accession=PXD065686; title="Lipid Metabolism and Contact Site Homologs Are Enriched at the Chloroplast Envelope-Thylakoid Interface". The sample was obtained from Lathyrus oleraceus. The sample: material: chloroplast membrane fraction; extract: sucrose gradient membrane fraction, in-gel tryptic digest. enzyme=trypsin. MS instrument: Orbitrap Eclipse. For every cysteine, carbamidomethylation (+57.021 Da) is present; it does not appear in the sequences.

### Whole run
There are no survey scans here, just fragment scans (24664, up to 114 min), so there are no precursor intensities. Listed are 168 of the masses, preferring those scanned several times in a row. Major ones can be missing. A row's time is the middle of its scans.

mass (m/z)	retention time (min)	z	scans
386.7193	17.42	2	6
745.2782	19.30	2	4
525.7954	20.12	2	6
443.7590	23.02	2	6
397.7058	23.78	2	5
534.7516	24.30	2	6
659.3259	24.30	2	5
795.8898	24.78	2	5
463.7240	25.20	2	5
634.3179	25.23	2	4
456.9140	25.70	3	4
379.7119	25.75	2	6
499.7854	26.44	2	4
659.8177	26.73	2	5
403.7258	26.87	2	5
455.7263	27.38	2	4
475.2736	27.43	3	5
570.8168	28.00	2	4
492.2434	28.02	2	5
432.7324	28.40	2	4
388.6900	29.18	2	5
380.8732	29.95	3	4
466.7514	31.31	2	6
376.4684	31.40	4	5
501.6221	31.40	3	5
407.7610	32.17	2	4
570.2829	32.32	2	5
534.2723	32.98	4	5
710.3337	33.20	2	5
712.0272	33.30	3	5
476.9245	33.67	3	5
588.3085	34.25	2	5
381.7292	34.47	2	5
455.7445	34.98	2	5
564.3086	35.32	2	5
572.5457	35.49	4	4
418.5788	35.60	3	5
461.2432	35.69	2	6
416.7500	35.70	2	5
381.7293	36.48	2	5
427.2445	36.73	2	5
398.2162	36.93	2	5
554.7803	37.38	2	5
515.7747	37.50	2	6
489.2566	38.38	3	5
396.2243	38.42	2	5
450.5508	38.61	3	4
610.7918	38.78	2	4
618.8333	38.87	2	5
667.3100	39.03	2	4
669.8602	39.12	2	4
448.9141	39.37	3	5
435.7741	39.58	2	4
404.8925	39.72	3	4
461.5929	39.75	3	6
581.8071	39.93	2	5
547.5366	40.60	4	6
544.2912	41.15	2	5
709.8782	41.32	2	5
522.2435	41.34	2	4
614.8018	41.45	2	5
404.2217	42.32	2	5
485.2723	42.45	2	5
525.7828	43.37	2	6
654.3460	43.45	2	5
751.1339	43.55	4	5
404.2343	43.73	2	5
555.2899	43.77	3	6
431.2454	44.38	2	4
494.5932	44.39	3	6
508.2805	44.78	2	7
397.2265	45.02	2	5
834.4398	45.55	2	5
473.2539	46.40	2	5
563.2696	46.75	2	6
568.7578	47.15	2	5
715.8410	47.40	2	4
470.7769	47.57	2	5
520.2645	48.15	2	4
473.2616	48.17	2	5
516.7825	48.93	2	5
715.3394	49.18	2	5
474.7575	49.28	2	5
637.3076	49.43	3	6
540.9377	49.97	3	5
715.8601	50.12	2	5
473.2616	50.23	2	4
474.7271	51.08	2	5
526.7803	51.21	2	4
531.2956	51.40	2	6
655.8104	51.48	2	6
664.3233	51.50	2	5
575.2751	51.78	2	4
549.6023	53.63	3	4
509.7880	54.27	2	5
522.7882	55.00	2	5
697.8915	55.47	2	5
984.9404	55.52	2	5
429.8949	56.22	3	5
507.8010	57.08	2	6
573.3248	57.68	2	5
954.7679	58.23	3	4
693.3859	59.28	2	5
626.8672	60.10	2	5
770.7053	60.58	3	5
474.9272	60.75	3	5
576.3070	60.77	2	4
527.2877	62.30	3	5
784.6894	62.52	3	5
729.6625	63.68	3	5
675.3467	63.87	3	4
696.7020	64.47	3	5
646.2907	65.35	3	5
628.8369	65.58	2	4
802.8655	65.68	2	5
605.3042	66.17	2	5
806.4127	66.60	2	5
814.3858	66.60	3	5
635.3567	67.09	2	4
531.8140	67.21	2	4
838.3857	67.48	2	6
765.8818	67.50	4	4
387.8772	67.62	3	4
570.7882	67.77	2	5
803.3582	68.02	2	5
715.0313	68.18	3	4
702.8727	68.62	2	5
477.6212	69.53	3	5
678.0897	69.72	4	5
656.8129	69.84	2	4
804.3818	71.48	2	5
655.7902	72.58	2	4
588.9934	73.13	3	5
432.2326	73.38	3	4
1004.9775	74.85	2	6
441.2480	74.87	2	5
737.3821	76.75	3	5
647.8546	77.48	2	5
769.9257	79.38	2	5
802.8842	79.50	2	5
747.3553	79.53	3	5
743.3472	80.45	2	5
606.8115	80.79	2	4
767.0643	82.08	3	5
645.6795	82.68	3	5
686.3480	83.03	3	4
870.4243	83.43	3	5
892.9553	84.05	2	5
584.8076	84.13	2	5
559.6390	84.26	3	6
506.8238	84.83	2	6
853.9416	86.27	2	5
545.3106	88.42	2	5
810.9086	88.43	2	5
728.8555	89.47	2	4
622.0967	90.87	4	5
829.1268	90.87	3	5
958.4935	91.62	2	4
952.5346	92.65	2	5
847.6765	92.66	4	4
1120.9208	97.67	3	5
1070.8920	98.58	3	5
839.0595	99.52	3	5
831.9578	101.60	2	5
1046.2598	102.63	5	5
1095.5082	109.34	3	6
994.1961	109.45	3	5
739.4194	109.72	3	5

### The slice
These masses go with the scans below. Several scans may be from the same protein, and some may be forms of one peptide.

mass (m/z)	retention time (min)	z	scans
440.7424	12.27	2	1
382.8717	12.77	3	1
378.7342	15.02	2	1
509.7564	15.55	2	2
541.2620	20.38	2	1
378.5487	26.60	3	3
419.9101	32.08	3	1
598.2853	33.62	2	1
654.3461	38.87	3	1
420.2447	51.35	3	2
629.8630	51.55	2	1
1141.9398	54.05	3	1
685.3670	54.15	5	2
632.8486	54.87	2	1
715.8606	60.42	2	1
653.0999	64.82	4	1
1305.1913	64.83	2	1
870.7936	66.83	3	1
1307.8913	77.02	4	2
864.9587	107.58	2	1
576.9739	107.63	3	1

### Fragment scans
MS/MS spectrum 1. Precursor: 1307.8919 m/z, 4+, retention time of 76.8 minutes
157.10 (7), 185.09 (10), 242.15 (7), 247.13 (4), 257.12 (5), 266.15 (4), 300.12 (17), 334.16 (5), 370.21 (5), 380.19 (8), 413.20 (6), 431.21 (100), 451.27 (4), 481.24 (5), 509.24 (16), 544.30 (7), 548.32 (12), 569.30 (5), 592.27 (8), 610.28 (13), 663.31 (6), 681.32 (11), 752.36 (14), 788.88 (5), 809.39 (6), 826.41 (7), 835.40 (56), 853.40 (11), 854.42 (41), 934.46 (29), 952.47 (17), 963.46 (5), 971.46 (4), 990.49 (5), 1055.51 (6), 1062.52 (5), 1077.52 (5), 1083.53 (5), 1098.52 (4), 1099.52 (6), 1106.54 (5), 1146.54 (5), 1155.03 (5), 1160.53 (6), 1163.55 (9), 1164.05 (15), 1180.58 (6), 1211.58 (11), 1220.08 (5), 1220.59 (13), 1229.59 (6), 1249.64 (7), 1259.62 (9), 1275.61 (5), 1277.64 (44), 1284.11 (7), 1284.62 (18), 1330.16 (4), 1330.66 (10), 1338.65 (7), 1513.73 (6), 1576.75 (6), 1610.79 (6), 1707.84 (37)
Identified fragments: no assignments
Proposed peptide: no reliable match

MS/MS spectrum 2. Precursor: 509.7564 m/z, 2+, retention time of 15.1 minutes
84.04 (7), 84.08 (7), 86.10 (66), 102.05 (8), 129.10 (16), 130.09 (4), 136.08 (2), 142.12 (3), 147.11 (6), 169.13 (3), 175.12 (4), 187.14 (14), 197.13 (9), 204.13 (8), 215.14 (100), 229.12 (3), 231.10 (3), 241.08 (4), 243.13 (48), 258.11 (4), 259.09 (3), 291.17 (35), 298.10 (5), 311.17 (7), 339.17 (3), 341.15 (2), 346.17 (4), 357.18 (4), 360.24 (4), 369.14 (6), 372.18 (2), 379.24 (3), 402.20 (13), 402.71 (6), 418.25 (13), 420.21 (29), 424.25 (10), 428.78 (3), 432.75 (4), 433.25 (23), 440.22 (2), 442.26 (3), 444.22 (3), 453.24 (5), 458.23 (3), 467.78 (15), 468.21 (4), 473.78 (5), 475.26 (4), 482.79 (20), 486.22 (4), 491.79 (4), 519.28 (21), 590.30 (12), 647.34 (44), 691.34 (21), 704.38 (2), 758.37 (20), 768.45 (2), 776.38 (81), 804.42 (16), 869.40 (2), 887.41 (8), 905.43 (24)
Identified fragments: 147.11 y1, 204.13 y2, 291.17 y3, 420.21 y4, 519.28 y5, 647.34 y7, 776.38 y8, 905.43 y9, 243.13 b2, 372.18 b3, 129.10 y1-18, 130.09 y1-17, 402.20 y4-18, 758.37 y8-18, 887.41 y9-18, 215.14 a2, 229.12 int VE, 231.10 int EE-28, 241.08 int EE-18, 258.11 int EGA, 259.09 int EE, 357.18 int EGAV, 84.04 immonium E-18, 84.08 immonium K-17, 86.10 immonium L/I, 102.05 immonium E
Proposed peptide: LEEGAVESGK (prob. 99%)
Protein: prolycopene isomerase (KIW84_062501, A0A9D4W8L5)

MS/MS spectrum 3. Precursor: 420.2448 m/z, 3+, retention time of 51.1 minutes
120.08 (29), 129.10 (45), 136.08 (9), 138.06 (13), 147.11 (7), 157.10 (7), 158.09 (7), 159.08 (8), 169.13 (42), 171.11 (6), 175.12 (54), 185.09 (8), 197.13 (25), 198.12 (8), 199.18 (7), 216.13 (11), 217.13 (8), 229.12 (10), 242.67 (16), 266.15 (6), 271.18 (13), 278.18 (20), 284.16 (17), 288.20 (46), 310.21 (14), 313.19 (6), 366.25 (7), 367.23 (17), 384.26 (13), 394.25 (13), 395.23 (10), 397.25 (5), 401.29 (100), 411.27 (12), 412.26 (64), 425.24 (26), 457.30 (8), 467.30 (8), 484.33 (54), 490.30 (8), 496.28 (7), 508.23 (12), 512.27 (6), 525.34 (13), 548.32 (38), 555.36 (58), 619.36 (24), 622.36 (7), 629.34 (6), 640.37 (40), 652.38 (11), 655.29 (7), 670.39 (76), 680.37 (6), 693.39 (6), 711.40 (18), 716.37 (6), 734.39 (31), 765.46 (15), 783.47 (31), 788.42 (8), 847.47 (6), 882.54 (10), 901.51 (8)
Identified fragments: 175.12 y1, 288.20 y2, 401.29 y3, 548.32 y4, 619.36 y5, 734.39 y6, 847.47 y7, 216.13 b2, 313.19 b3, 157.10 b3^2+, 412.26 b4, 525.34 b5, 640.37 b6, 711.40 b7, 158.09 y1-17, 271.18 y2-17, 384.26 y3-17, 484.33 y4-64, 266.15 y4-17^2+, 555.36 y5-64, 670.39 y6-64, 716.37 y6-18, 783.47 y7-64, 882.54 y8-64, 198.12 b2-18, 394.25 b4-18, 395.23 b4-17, 622.36 b6-18, 693.39 b7-18, 169.13 int PV-28, 185.09 int SP, 197.13 int PV, 229.12 int LD, 284.16 int SPV, 310.21 int PVL, 397.25 int SPVL, 425.24 int PVLD, 496.28 int PVLDA
Proposed peptide: KSPVLDAM[+15.9949]LLR (prob. 99%)
Protein: prolycopene isomerase (KIW84_062501, A0A9D4W8L5)

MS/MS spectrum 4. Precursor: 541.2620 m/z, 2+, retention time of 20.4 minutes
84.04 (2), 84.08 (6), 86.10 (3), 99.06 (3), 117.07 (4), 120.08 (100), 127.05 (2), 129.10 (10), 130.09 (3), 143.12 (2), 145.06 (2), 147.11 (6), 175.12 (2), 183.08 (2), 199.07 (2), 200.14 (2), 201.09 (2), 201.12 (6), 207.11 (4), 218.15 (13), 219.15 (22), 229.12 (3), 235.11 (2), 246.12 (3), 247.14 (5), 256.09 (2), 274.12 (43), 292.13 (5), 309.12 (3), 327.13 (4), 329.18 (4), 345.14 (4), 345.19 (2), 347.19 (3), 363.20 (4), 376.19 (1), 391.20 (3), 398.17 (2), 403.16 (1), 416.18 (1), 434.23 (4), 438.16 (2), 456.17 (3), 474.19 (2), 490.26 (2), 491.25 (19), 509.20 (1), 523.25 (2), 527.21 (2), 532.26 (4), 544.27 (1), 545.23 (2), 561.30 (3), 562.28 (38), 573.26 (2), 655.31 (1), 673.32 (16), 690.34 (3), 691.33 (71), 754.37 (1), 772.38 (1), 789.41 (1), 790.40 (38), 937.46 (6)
Identified fragments: 175.12 y1, 391.20 y3, 490.26 y4, 247.14 b2, 376.19 b3, 691.33 b6, 673.32 b6-18, 219.15 a2, 532.26 parent-18^2+, 84.04 immonium E-18, 120.08 immonium F
Proposed peptide: VFEESVSER (prob. 80%)
Protein: 3-beta hydroxysteroid dehydrogenase/isomerase domain-containing protein (KIW84_055975, A0A9D4WWZ4), if the peptide is right

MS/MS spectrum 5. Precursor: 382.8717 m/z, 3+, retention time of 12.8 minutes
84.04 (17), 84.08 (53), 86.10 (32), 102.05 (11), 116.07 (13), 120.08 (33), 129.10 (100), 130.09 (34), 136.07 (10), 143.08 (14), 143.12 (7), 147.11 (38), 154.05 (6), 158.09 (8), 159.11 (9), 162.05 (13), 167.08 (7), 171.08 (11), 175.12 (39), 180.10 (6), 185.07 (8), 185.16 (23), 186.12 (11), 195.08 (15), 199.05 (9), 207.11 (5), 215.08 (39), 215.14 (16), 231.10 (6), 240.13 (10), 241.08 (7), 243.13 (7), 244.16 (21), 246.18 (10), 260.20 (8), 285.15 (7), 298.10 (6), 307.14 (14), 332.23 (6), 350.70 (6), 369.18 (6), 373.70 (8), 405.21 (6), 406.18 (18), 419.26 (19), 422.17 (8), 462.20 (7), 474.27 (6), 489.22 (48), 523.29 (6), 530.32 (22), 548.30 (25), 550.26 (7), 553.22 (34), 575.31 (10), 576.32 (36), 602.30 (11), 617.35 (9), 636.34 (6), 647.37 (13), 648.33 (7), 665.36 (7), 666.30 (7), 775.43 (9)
Against scan 2, this peptide measures about 128.10 Da heavier. Shared peaks include that scan's b2 and y1. Shifted by that mass: scan 2's y2 to 332.23 (y3 here), y3 to 419.26 (y4 here), y4 to 548.30 (y5 here), y5 to 647.37 (y6 here), y7 to 775.43 (y8 here).
Identified fragments: 147.11 y1, 332.23 y3, 419.26 y4, 548.30 y5, 647.37 y6, 775.43 y8, 243.13 b2, 129.10 y1-18, 130.09 y1-17, 350.70 y7-18^2+, 215.14 a2, 84.04 immonium E-18, 84.08 immonium K-17, 86.10 immonium L/I, 102.05 immonium E
Proposed peptide: LEEGAVESGKK (prob. 99%)
Protein: prolycopene isomerase (KIW84_062501, A0A9D4W8L5)

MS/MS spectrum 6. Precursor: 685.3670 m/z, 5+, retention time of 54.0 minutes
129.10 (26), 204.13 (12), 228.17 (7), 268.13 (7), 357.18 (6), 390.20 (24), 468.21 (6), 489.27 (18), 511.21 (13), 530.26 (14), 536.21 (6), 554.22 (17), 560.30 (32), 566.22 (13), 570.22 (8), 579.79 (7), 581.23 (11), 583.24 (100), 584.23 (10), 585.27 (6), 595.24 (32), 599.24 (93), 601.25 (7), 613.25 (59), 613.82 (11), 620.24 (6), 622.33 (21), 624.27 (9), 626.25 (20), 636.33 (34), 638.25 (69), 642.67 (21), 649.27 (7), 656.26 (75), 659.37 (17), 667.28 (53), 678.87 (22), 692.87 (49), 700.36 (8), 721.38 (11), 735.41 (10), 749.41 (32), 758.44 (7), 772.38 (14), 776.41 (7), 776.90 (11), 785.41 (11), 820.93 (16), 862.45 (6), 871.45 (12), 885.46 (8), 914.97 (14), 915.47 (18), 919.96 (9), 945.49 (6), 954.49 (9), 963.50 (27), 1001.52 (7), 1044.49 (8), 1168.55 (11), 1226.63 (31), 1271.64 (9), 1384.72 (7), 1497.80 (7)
Identified fragments: 204.13 y2, 390.20 y4, 489.27 y5, 560.30 y6, 659.37 y7, 758.44 y8, 1001.52 y11, 1226.63 y13, 613.82 y13^2+, 721.38 y15^2+, 785.41 y16^2+, 820.93 y17^2+, 871.45 y18^2+, 914.97 y19^2+, 963.50 y20^2+, 642.67 y20^3+, 228.17 b2, 915.47 b8, 579.79 b11^2+, 1271.64 b12, 636.33 b12^2+, 1384.72 b13, 692.87 b13^2+, 1497.80 b14, 749.41 b14^2+, 129.10 y1-18, 776.41 y16-18^2+, 776.90 y16-17^2+, 862.45 y18-18^2+, 954.49 y20-18^2+, 357.18 int EGGI
Proposed peptide: VKEAEEKTEGGILLPSTAQSKPQGGEVVAVGEGK (prob. 99%)
Protein: 20 kDa chaperonin, chloroplastic (KIW84_013778, A0A9D5GY82)

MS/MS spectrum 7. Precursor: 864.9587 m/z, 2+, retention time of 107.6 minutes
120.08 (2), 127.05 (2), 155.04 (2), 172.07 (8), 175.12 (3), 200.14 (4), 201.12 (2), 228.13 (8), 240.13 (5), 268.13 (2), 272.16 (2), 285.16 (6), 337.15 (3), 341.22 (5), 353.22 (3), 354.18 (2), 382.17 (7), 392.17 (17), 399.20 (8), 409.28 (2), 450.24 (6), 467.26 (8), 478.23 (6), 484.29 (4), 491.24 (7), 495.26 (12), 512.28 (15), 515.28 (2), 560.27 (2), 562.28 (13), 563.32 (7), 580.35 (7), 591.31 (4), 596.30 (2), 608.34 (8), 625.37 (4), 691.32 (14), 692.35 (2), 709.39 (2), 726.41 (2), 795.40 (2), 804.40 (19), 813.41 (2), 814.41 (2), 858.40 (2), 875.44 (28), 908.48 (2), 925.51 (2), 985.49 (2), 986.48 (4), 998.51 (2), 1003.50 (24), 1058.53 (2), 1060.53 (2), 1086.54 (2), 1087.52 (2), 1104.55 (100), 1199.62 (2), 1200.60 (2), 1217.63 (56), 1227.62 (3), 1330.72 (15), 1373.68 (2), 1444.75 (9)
Identified fragments: 175.12 y1, 392.17 y3, 491.24 y4, 562.28 y5, 691.32 y6, 804.40 y7, 875.44 y8, 1003.50 y9, 1104.55 y10, 1217.63 y11, 1330.72 y12, 1444.75 y13, 172.07 b2, 285.16 b3, 399.20 b4, 512.28 b5, 625.37 b6, 726.41 b7, 925.51 b9, 985.49 y9-18, 986.48 y9-17, 1086.54 y10-18, 1087.52 y10-17, 1199.62 y11-18, 1200.60 y11-17, 155.04 b2-17, 268.13 b3-17, 382.17 b4-17, 495.26 b5-17, 608.34 b6-17, 709.39 b7-17, 908.48 b9-17, 484.29 a5, 200.14 int NL-28, 228.13 int NL, 341.22 int LNL
Proposed peptide: GNLNLITQALEAVGCR (prob. 99%)
Protein: prolycopene isomerase (KIW84_062501, A0A9D4W8L5)

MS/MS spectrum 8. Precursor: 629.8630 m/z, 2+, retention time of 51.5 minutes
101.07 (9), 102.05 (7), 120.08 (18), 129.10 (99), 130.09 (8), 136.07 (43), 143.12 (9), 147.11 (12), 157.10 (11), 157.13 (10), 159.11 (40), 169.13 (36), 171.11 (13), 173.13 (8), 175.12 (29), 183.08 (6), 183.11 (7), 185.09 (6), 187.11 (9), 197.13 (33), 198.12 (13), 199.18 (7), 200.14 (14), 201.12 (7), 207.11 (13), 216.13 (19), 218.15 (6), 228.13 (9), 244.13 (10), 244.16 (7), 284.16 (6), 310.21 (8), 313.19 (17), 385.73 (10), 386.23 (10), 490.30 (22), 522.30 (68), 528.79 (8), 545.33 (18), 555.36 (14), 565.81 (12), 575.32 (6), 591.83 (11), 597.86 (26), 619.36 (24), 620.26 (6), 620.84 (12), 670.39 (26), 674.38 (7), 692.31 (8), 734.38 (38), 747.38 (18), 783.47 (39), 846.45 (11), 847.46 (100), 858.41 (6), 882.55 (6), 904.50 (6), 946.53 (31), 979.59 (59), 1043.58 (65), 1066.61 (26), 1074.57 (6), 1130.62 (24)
The same neutral mass as scan 3, at another charge and at about the same time. Recurring here: that scan's b2, b3, y1, y5, y6 and y7.
Identified fragments: 175.12 y1, 619.36 y5, 734.38 y6, 847.46 y7, 946.53 y8, 1043.58 y9, 522.30 y9^2+, 1130.62 y10, 565.81 y10^2+, 216.13 b2, 313.19 b3, 555.36 y5-64, 670.39 y6-64, 783.47 y7-64, 979.59 y9-64, 490.30 y9-64^2+, 1066.61 y10-64, 198.12 b2-18, 597.86 parent-64^2+, 284.16 int SPV, 310.21 int PVL
Proposed peptide: KSPVLDAM[+15.9949]LLR (prob. 99%)
Protein: prolycopene isomerase (KIW84_062501, A0A9D4W8L5)

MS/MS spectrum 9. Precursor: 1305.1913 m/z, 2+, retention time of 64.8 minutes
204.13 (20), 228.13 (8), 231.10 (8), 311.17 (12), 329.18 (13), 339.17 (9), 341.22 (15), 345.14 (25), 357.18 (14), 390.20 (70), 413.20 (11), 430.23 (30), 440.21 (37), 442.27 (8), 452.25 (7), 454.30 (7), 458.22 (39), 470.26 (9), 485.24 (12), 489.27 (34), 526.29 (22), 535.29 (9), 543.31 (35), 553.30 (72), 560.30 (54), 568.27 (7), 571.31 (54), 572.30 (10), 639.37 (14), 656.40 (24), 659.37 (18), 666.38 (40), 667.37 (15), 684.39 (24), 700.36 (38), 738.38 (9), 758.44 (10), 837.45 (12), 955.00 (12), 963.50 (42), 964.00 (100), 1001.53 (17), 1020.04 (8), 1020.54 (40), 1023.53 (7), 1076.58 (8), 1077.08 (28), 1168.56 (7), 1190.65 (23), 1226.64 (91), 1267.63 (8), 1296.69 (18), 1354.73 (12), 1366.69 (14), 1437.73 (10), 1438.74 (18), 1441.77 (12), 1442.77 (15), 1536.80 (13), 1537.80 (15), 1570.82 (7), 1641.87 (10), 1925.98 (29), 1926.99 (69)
Relative to scan 6, the neutral mass is about 813.43 Da lighter. The peaks in common include scan 6's y4, y5, y6, y7, y8, y11, y13 and y20^2+. Shifted by that mass: scan 6's b12 to 458.22 (b5 here).
Identified fragments: 204.13 y2, 390.20 y4, 489.27 y5, 560.30 y6, 659.37 y7, 758.44 y8, 1001.53 y11, 1226.64 y13, 1354.73 y14, 1441.77 y15, 1925.98 y20, 963.50 y20^2+, 1020.04 y21^2+, 1076.58 y22^2+, 231.10 b2, 345.14 b4, 458.22 b5, 571.31 b6, 684.39 b7, 440.21 b5-18, 553.30 b6-18, 666.38 b7-18, 430.23 a5, 543.31 a6, 656.40 a7, 1296.69 parent-17^2+, 228.13 int GGI, 341.22 int GGIL, 357.18 int EGGI, 485.24 int PSTAQ, 568.27 int PQGGEV, 1442.77 y15 isotope
Proposed peptide: TEGGILLPSTAQSKPQGGEVVAVGEGK (prob. 99%)
Protein: 20 kDa chaperonin, chloroplastic (KIW84_013778, A0A9D5GY82)

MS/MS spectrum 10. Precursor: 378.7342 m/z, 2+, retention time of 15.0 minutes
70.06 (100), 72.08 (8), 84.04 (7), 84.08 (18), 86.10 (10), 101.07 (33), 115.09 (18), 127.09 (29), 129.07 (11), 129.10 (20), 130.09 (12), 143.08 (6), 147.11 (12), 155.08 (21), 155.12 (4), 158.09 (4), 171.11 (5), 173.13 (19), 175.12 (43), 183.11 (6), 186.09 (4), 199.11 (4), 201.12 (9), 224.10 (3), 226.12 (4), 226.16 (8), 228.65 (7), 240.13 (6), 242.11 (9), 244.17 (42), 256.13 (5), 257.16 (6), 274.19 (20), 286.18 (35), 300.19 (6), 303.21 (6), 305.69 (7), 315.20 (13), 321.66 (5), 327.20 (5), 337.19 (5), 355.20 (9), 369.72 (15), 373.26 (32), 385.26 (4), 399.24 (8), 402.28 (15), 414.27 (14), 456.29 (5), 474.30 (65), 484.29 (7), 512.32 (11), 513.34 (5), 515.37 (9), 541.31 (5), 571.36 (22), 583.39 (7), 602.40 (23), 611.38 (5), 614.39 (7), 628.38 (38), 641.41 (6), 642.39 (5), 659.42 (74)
Identified fragments: 147.11 y1, 244.17 y2, 315.20 y3, 414.27 y4, 513.34 y5, 614.39 y6, 143.08 b2, 129.10 y1-18, 130.09 y1-17, 226.16 y2-18, 226.12 b3-18, 115.09 a2, 300.19 int TVV, 70.06 immonium P, 72.08 immonium V, 84.08 immonium K-17
Proposed peptide: AATVVAPK (prob. 99%)
Protein: 20 kDa chaperonin, chloroplastic (KIW84_013778, A0A9D5GY82)

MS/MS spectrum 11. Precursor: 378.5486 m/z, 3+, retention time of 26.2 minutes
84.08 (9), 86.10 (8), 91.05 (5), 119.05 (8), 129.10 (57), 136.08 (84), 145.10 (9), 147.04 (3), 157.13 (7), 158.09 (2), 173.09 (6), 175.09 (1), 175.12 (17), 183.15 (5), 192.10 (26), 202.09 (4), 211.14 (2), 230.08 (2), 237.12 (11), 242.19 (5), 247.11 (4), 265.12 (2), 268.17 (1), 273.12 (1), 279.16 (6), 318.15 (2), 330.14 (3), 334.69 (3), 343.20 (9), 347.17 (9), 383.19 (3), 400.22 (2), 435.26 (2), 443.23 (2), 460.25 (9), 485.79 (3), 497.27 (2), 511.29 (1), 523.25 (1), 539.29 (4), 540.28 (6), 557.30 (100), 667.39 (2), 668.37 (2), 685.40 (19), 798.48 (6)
Identified fragments: 175.12 y1, 347.17 y3, 460.25 y4, 557.30 y5, 279.16 y5^2+, 685.40 y6, 343.20 y6^2+, 798.48 y7, 435.26 y8^2+, 485.79 y9^2+, 265.12 b2, 158.09 y1-17, 273.12 y2-17, 330.14 y3-17, 443.23 y4-17, 539.29 y5-18, 540.28 y5-17, 667.39 y6-18, 668.37 y6-17, 334.69 y6-17^2+, 247.11 b2-18, 318.15 b3-18, 237.12 a2, 145.10 int TA-28, 173.09 int TA, 183.15 int PL-28, 211.14 int PL, 242.19 int IK, 268.17 int PLG, 383.19 int PLGD, 84.08 immonium K-17, 86.10 immonium L/I, 136.08 immonium Y
Proposed peptide: YTAIKPLGDR (prob. 99%)
Protein: 20 kDa chaperonin, chloroplastic (KIW84_013778, A0A9D5GY82)

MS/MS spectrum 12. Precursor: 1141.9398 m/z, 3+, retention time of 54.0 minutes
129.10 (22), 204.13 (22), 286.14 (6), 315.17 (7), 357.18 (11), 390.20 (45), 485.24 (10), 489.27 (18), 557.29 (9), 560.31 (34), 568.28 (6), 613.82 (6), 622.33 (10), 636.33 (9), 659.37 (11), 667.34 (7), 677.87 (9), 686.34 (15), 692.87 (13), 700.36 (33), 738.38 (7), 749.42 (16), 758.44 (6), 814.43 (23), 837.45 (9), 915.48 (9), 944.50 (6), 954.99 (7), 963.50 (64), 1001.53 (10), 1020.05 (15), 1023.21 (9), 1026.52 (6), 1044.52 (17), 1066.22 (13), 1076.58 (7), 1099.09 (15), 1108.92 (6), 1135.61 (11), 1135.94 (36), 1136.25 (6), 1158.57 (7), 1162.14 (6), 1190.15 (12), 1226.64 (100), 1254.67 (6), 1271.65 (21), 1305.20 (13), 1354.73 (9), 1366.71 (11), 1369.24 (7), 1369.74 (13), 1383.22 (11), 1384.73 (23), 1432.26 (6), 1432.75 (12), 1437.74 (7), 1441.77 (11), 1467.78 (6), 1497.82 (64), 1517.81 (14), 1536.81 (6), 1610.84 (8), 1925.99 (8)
Identified fragments: 204.13 y2, 390.20 y4, 489.27 y5, 560.31 y6, 659.37 y7, 758.44 y8, 944.50 y10, 1001.53 y11, 1226.64 y13, 613.82 y13^2+, 1354.73 y14, 677.87 y14^2+, 1441.77 y15, 1925.99 y20, 963.50 y20^2+, 1020.05 y21^2+, 1076.58 y22^2+, 1190.15 y25^2+, 1254.67 y26^2+, 1305.20 y27^2+, 1369.24 y28^2+, 557.29 b5, 686.34 b6, 814.43 b7, 915.48 b8, 1044.52 b9, 1158.57 b11, 1271.65 b12, 636.33 b12^2+, 1384.73 b13, 692.87 b13^2+, 1497.82 b14, 749.42 b14^2+, 1099.09 b21^2+, 1432.26 b28^2+, 1467.78 b29^2+, 129.10 y1-18, 315.17 y3-18, 954.99 y20-17^2+, 1026.52 b9-18, 1366.71 b13-18, 1536.81 b31-18^2+, 1135.61 parent-18^3+, 1135.94 parent-17^3+, 286.14 int PST, 357.18 int EGGI, 485.24 int PSTAQ, 568.28 int PQGGEV, 1369.74 y28^2+ isotope, 1432.75 b28^2+ isotope
Proposed peptide: VKEAEEKTEGGILLPSTAQSKPQGGEVVAVGEGK isolated at M+1 (prob. 99%)
Protein: 20 kDa chaperonin, chloroplastic (KIW84_013778, A0A9D5GY82)

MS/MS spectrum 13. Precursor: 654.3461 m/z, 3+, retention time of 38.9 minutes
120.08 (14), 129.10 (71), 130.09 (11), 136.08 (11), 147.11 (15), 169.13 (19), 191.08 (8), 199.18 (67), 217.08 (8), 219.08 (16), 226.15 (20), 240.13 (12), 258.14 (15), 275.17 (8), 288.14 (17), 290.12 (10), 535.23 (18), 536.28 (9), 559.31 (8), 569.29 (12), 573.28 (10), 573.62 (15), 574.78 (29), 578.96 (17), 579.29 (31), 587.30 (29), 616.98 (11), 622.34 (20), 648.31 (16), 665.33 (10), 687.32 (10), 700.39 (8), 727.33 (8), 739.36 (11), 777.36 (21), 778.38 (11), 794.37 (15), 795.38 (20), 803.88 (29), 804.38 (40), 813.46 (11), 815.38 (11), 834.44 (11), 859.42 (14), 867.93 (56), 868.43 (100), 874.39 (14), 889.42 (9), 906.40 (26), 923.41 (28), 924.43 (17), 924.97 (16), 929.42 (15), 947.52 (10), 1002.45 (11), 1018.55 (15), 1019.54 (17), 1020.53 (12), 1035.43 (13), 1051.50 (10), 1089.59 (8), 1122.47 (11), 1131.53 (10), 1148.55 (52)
Identified fragments: 147.11 y1, 275.17 y2, 536.28 y4, 665.33 y5, 794.37 y6, 923.41 y7, 1051.50 y8, 1148.55 y9, 574.78 y9^2+, 739.36 y12^2+, 803.88 y13^2+, 867.93 y14^2+, 578.96 y14^3+, 700.39 b6, 129.10 y1-18, 130.09 y1-17, 258.14 y2-17, 1131.53 y9-17, 795.38 y13-17^2+, 859.42 y14-17^2+, 169.13 b3-18^2+, 199.18 a2, 217.08 int ES, 226.15 int PK, 727.33 int PKEEEN, 120.08 immonium F, 579.29 y14^3+ isotope, 804.38 y13^2+ isotope, 868.43 y14^2+ isotope
Proposed peptide: LIKEESLPKEEENFQK (prob. 99%)
Protein: prolycopene isomerase (KIW84_062501, A0A9D4W8L5)

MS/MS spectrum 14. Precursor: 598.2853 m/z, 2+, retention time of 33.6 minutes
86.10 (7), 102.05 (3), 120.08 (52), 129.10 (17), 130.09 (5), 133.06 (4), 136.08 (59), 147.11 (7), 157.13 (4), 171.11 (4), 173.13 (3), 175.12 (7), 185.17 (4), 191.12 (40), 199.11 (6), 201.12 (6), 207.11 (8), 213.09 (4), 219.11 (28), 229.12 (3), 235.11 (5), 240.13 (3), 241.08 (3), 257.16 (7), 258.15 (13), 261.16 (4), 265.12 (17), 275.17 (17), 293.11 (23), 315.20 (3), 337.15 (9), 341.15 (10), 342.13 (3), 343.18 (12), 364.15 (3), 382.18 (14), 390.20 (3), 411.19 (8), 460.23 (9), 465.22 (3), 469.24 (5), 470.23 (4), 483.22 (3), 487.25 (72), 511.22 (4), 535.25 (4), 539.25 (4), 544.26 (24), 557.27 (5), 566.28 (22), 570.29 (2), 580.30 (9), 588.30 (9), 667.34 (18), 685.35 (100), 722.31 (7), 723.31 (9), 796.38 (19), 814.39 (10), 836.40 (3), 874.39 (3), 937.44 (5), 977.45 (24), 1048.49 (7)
Identified fragments: 147.11 y1, 275.17 y2, 390.20 y3, 487.25 y4, 588.30 y5, 685.35 y6, 343.18 y6^2+, 814.39 y7, 977.45 y8, 1048.49 y9, 219.11 b2, 382.18 b3, 511.22 b4, 129.10 y1-18, 130.09 y1-17, 257.16 y2-18, 258.15 y2-17, 469.24 y4-18, 470.23 y4-17, 570.29 y5-18, 667.34 y6-18, 796.38 y7-18, 191.12 a2, 483.22 a4, 171.11 int PT-28, 199.11 int PT, 207.11 int AY-28, 213.09 int PD, 235.11 int AY, 265.12 int YE-28, 293.11 int YE, 341.15 int PDQ, 364.15 int AYE, 411.19 int PTPD, 539.25 int PTPDQ, 102.05 immonium E, 120.08 immonium F, 136.08 immonium Y
Proposed peptide: FAYEPTPDQK (prob. 99%)
Protein: Uncharacterized protein (KIW84_033081, A0A9D4XV02)

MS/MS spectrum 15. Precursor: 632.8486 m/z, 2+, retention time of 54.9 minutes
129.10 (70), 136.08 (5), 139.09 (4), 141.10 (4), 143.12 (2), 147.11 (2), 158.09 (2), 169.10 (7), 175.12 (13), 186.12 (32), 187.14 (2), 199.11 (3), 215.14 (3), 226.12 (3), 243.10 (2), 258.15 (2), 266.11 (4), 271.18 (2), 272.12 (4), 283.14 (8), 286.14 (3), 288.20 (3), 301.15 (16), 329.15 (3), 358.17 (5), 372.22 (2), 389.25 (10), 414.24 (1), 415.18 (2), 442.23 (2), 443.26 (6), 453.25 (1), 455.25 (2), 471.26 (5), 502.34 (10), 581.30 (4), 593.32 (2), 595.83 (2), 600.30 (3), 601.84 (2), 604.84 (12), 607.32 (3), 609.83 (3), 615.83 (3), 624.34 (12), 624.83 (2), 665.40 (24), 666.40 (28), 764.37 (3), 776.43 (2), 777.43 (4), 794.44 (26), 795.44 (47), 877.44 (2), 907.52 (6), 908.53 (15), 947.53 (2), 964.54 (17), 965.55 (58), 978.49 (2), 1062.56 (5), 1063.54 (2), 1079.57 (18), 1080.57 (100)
Identified fragments: 175.12 y1, 288.20 y2, 389.25 y3, 502.34 y4, 665.40 y5, 794.44 y6, 907.52 y7, 964.54 y8, 1079.57 y9, 186.12 b2, 301.15 b3, 358.17 b4, 471.26 b5, 600.30 b6, 158.09 y1-17, 271.18 y2-17, 372.22 y3-17, 776.43 y6-18, 169.10 b2-17, 283.14 b3-18, 453.25 b5-18, 443.26 a5, 286.14 int DGL, 414.24 int KDGL, 415.18 int DGLE, 136.08 immonium Y
Proposed peptide: GKDGLEYITLR (prob. 99%)
Protein: 20 kDa chaperonin, chloroplastic (KIW84_013778, A0A9D5GY82)

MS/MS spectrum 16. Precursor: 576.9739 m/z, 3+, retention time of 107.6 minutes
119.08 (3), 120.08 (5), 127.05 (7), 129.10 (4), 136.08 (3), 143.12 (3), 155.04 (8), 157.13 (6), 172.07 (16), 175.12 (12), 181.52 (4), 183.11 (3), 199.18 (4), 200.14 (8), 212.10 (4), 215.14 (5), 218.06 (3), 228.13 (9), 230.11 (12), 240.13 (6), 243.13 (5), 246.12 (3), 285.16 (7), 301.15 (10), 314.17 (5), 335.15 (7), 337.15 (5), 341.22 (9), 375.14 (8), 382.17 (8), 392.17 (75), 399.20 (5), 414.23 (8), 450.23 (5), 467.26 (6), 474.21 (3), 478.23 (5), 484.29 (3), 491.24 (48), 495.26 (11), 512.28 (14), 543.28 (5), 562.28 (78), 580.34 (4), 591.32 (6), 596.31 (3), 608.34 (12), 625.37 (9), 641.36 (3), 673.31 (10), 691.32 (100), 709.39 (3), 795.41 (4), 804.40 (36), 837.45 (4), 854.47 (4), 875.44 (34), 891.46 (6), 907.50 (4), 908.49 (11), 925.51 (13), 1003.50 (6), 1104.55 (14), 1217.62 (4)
The same neutral mass as scan 7, in a different charge state and at about the same time. Recurring here: scan 7's y4, y5, y6, y7, y8, y9, y10 and y11.
Identified fragments: 175.12 y1, 335.15 y2, 392.17 y3, 491.24 y4, 246.12 y4^2+, 562.28 y5, 691.32 y6, 804.40 y7, 875.44 y8, 1003.50 y9, 1104.55 y10, 1217.62 y11, 172.07 b2, 285.16 b3, 399.20 b4, 512.28 b5, 625.37 b6, 854.47 b8, 925.51 b9, 375.14 y3-17, 474.21 y4-17, 673.31 y6-18, 155.04 b2-17, 382.17 b4-17, 495.26 b5-17, 608.34 b6-17, 709.39 b7-17, 837.45 b8-17, 907.50 b9-18, 908.49 b9-17, 484.29 a5, 200.14 int NL-28, 212.10 int TQ-18, 215.14 int IT, 218.06 int GC, 228.13 int NL, 230.11 int TQ, 243.13 int LE, 301.15 int TQA, 314.17 int ALE, 341.22 int LNL, 414.23 int ITQA
Proposed peptide: GNLNLITQALEAVGCR (prob. 99%)
Protein: prolycopene isomerase (KIW84_062501, A0A9D4W8L5)

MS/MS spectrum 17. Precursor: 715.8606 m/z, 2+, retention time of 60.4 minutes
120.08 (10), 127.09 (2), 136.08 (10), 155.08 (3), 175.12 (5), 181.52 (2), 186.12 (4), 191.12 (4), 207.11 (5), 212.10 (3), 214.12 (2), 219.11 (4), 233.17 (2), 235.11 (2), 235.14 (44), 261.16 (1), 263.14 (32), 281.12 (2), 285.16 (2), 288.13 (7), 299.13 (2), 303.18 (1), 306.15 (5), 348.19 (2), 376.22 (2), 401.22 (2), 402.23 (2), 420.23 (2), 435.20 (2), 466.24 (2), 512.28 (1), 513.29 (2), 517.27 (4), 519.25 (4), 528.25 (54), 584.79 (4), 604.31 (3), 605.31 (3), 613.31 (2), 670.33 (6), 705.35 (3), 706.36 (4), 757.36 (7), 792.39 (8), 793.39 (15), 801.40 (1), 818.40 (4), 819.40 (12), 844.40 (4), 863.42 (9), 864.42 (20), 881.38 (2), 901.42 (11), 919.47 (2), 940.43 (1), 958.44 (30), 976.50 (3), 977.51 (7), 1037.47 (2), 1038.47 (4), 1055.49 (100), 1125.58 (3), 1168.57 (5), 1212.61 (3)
Identified fragments: 175.12 y1, 303.18 y2, 466.24 y3, 613.31 y4, 670.33 y5, 757.36 y6, 844.40 y7, 901.42 y8, 958.44 y9, 1055.49 y10, 528.25 y10^2+, 1168.57 y11, 584.79 y11^2+, 263.14 b2, 376.22 b3, 818.40 b9, 940.43 y9-18, 1037.47 y10-18, 1038.47 y10-17, 512.28 b5-18, 235.14 a2, 127.09 int PG-28, 155.08 int PG, 212.10 int PGG, 299.13 int PGGS, 120.08 immonium F, 136.08 immonium Y
Proposed peptide: YVIPGGSSGFYQR (prob. 99%)
Protein: prolycopene isomerase (KIW84_062501, A0A9D4W8L5)
Another precursor seems to contribute: FASFLASTSPSASR (2+), giving 219.11 b2, 306.15 b3, 517.27 y5, 604.31 y6, 705.35 y7, 792.39 y8, 863.42 y9, 976.50 y10

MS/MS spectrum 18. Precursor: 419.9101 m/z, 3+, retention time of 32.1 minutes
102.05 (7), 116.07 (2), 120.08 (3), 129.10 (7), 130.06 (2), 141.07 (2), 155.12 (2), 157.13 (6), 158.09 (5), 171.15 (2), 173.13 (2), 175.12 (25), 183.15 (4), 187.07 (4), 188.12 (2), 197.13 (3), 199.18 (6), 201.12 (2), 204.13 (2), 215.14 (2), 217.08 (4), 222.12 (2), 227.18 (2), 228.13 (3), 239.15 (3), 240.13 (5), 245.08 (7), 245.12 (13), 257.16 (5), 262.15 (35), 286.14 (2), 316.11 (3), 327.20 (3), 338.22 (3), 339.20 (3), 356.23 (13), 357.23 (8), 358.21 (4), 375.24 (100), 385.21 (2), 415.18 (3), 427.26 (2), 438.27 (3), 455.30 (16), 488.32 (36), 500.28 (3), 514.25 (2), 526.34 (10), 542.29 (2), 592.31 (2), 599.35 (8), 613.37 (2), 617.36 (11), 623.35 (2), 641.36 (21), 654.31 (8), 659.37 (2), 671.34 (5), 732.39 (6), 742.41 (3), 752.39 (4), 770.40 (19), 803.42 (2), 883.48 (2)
Identified fragments: 175.12 y1, 262.15 y2, 375.24 y3, 188.12 y3^2+, 488.32 y4, 617.36 y5, 732.39 y6, 803.42 y7, 257.16 b2, 356.23 b3, 455.30 b4, 526.34 b5, 641.36 b6, 770.40 b7, 883.48 b8, 158.09 y1-17, 245.12 y2-17, 357.23 y3-18, 358.21 y3-17, 599.35 y5-18, 239.15 b2-18, 240.13 b2-17, 120.08 b2-18^2+, 338.22 b3-18, 339.20 b3-17, 438.27 b4-17, 623.35 b6-18, 752.39 b7-18, 613.37 a6, 742.41 a7, 173.13 int IS-28, 187.07 int AD, 199.18 int II-28, 201.12 int IS, 217.08 int DE-28, 227.18 int II, 228.13 int QV, 245.08 int DE, 286.14 int VAD, 316.11 int ADE, 327.20 int QVV, 415.18 int VADE, 102.05 immonium E
Proposed peptide: KQVVADEIISR (prob. 99%)
Protein: prolycopene isomerase (KIW84_062501, A0A9D4W8L5)

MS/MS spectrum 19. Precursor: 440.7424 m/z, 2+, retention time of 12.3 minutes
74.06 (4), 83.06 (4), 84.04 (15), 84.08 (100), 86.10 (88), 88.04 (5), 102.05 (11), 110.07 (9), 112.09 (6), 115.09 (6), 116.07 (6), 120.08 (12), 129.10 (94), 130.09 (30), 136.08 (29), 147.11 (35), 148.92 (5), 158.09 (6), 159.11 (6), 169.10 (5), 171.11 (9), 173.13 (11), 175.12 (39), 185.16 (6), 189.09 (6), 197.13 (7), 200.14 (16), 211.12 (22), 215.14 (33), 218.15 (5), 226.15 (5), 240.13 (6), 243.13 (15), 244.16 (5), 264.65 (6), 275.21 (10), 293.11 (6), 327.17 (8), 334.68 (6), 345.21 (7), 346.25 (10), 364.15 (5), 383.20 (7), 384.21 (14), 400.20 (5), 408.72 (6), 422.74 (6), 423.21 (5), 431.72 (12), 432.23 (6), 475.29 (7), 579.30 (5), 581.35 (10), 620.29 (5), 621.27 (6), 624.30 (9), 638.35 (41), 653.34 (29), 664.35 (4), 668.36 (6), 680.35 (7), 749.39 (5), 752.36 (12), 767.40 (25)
Identified fragments: 147.11 y1, 275.21 y2, 346.25 y3, 475.29 y4, 638.35 y5, 767.40 y6, 243.13 b2, 129.10 y1-18, 130.09 y1-17, 749.39 y6-18, 215.14 a2, 432.23 parent-17^2+, 364.15 int YEA, 84.04 immonium E-18, 84.08 immonium K-17, 86.10 immonium L/I, 102.05 immonium E, 136.08 immonium Y
Proposed peptide: IEYEAKK (prob. 99%)
Protein: prolycopene isomerase (KIW84_062501, A0A9D4W8L5)

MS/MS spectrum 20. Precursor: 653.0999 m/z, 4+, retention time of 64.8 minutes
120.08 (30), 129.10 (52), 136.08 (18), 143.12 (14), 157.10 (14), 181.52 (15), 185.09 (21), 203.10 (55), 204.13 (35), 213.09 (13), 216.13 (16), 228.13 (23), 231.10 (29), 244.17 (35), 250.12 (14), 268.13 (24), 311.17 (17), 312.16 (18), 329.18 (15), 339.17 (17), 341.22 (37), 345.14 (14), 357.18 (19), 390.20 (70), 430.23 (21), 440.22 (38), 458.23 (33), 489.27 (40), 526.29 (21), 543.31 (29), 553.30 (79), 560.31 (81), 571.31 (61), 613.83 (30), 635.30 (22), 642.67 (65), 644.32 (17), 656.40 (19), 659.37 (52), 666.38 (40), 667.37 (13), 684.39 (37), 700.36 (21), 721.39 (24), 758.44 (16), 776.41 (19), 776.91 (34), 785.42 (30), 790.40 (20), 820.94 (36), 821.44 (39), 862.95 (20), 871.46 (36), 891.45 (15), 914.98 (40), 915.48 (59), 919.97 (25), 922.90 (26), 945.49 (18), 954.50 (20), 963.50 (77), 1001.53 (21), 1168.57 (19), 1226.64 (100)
Same neutral mass as scan 9, at another charge and at about the same time. Shared peaks include scan 9's y4, y5, y6, y7, y8, y11, y13 and y20^2+.
Identified fragments: 204.13 y2, 390.20 y4, 489.27 y5, 560.31 y6, 659.37 y7, 758.44 y8, 1001.53 y11, 1226.64 y13, 613.83 y13^2+, 721.39 y15^2+, 785.42 y16^2+, 820.94 y17^2+, 871.46 y18^2+, 914.98 y19^2+, 963.50 y20^2+, 642.67 y20^3+, 231.10 b2, 345.14 b4, 458.23 b5, 571.31 b6, 684.39 b7, 129.10 y1-18, 776.41 y16-18^2+, 776.91 y16-17^2+, 862.95 y18-17^2+, 954.50 y20-18^2+, 213.09 b2-18, 440.22 b5-18, 553.30 b6-18, 666.38 b7-18, 203.10 a2, 430.23 a5, 543.31 a6, 656.40 a7, 157.10 int VG, 185.09 int PS, 216.13 int SK, 228.13 int GGI, 341.22 int GGIL, 357.18 int EGGI, 821.44 y17^2+ isotope, 915.48 y19^2+ isotope
Proposed peptide: TEGGILLPSTAQSKPQGGEVVAVGEGK (prob. 99%)
Protein: 20 kDa chaperonin, chloroplastic (KIW84_013778, A0A9D5GY82)

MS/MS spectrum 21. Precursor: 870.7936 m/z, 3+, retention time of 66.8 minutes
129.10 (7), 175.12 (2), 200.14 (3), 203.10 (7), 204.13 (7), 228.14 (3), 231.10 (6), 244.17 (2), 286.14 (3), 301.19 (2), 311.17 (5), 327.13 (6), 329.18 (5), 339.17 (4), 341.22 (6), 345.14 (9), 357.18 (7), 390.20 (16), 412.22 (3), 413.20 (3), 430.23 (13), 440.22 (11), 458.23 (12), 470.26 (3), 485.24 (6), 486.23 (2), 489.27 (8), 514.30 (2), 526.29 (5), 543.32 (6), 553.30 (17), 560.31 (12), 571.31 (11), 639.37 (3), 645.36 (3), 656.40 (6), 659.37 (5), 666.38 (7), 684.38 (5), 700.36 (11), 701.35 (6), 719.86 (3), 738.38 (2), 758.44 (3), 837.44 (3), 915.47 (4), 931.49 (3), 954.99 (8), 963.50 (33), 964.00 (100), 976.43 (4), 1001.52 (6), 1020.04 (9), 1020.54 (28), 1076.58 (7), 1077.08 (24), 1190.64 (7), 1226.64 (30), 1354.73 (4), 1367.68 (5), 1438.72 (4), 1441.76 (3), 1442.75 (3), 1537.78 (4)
Relative to scan 20, the neutral mass is about 0.99 Da heavier. Recurring here: scan 20's y2, y4, y5, y6, y7, y8, y11 and y13. Shifted by that mass, divided by the ion's charge: that scan's y19^2+ to 915.47, y20^2+ to 964.00.
Identified fragments: 204.13 y2, 390.20 y4, 489.27 y5, 560.31 y6, 659.37 y7, 758.44 y8, 1001.52 y11, 1226.64 y13, 1354.73 y14, 1441.76 y15, 915.47 y19^2+, 964.00 y20^2+, 1020.54 y21^2+, 1077.08 y22^2+, 1190.64 y25^2+, 231.10 b2, 345.14 b4, 458.23 b5, 571.31 b6, 129.10 y1-18, 954.99 y20-18^2+, 327.13 b4-18, 440.22 b5-18, 553.30 b6-18, 666.38 b7-18, 203.10 a2, 430.23 a5, 543.32 a6, 228.14 int GGI, 286.14 int PST, 341.22 int GGIL, 357.18 int EGGI, 1442.75 y15 isotope
Proposed peptide: TEGGILLPSTAQ[+0.9840]SKPQGGEVVAVGEGK (prob. 85%)
Protein: 20 kDa chaperonin, chloroplastic (KIW84_013778, A0A9D5GY82)

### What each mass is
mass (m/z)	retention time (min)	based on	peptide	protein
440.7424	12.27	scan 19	IEYEAKK	prolycopene isomerase (A0A9D4W8L5)
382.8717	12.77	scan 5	LEEGAVESGKK	prolycopene isomerase (A0A9D4W8L5)
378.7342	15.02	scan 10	AATVVAPK	20 kDa chaperonin, chloroplastic (A0A9D5GY82)
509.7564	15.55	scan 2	LEEGAVESGK	prolycopene isomerase (A0A9D4W8L5)
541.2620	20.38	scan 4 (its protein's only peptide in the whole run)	VFEESVSER (uncertain)	3-beta hydroxysteroid dehydrogenase/isomerase domain-containing protein (A0A9D4WWZ4), if the peptide is right (rests on one peptide)
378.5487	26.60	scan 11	YTAIKPLGDR	20 kDa chaperonin, chloroplastic (A0A9D5GY82)
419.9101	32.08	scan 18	KQVVADEIISR	prolycopene isomerase (A0A9D4W8L5)
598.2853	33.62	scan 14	FAYEPTPDQK	Uncharacterized protein (A0A9D4XV02)
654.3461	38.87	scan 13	LIKEESLPKEEENFQK	prolycopene isomerase (A0A9D4W8L5)
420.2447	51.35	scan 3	KSPVLDAM[+15.9949]LLR	prolycopene isomerase (A0A9D4W8L5)
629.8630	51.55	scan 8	KSPVLDAM[+15.9949]LLR	prolycopene isomerase (A0A9D4W8L5)
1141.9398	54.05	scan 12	VKEAEEKTEGGILLPSTAQSKPQGGEVVAVGEGK isolated at M+1	20 kDa chaperonin, chloroplastic (A0A9D5GY82)
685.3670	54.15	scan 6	VKEAEEKTEGGILLPSTAQSKPQGGEVVAVGEGK	20 kDa chaperonin, chloroplastic (A0A9D5GY82)
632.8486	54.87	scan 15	GKDGLEYITLR	20 kDa chaperonin, chloroplastic (A0A9D5GY82)
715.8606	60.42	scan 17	YVIPGGSSGFYQR	prolycopene isomerase (A0A9D4W8L5)
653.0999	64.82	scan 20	TEGGILLPSTAQSKPQGGEVVAVGEGK	20 kDa chaperonin, chloroplastic (A0A9D5GY82)
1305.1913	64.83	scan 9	TEGGILLPSTAQSKPQGGEVVAVGEGK	20 kDa chaperonin, chloroplastic (A0A9D5GY82)
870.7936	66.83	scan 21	TEGGILLPSTAQ[+0.9840]SKPQGGEVVAVGEGK	20 kDa chaperonin, chloroplastic (A0A9D5GY82)
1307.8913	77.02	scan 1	unassigned	-
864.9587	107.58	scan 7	GNLNLITQALEAVGCR	prolycopene isomerase (A0A9D4W8L5)
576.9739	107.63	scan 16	GNLNLITQALEAVGCR	prolycopene isomerase (A0A9D4W8L5)

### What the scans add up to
- Scans 2, 3, 5, 7, 8, 13, 16, 17, 18 and 19: 8 peptides of prolycopene isomerase (KIW84_062501, A0A9D4W8L5). These scans cover residues 93-103, 141-153, 172-187, 400-415, 497-513 and 608-618 of its 627 residues.
- Scans 6, 9, 10, 11, 12, 15, 20 and 21: 5 peptides of 20 kDa chaperonin, chloroplastic (KIW84_013778, A0A9D5GY82). These scans cover residues 52-69, 74-107 and 235-245 of its 254 residues.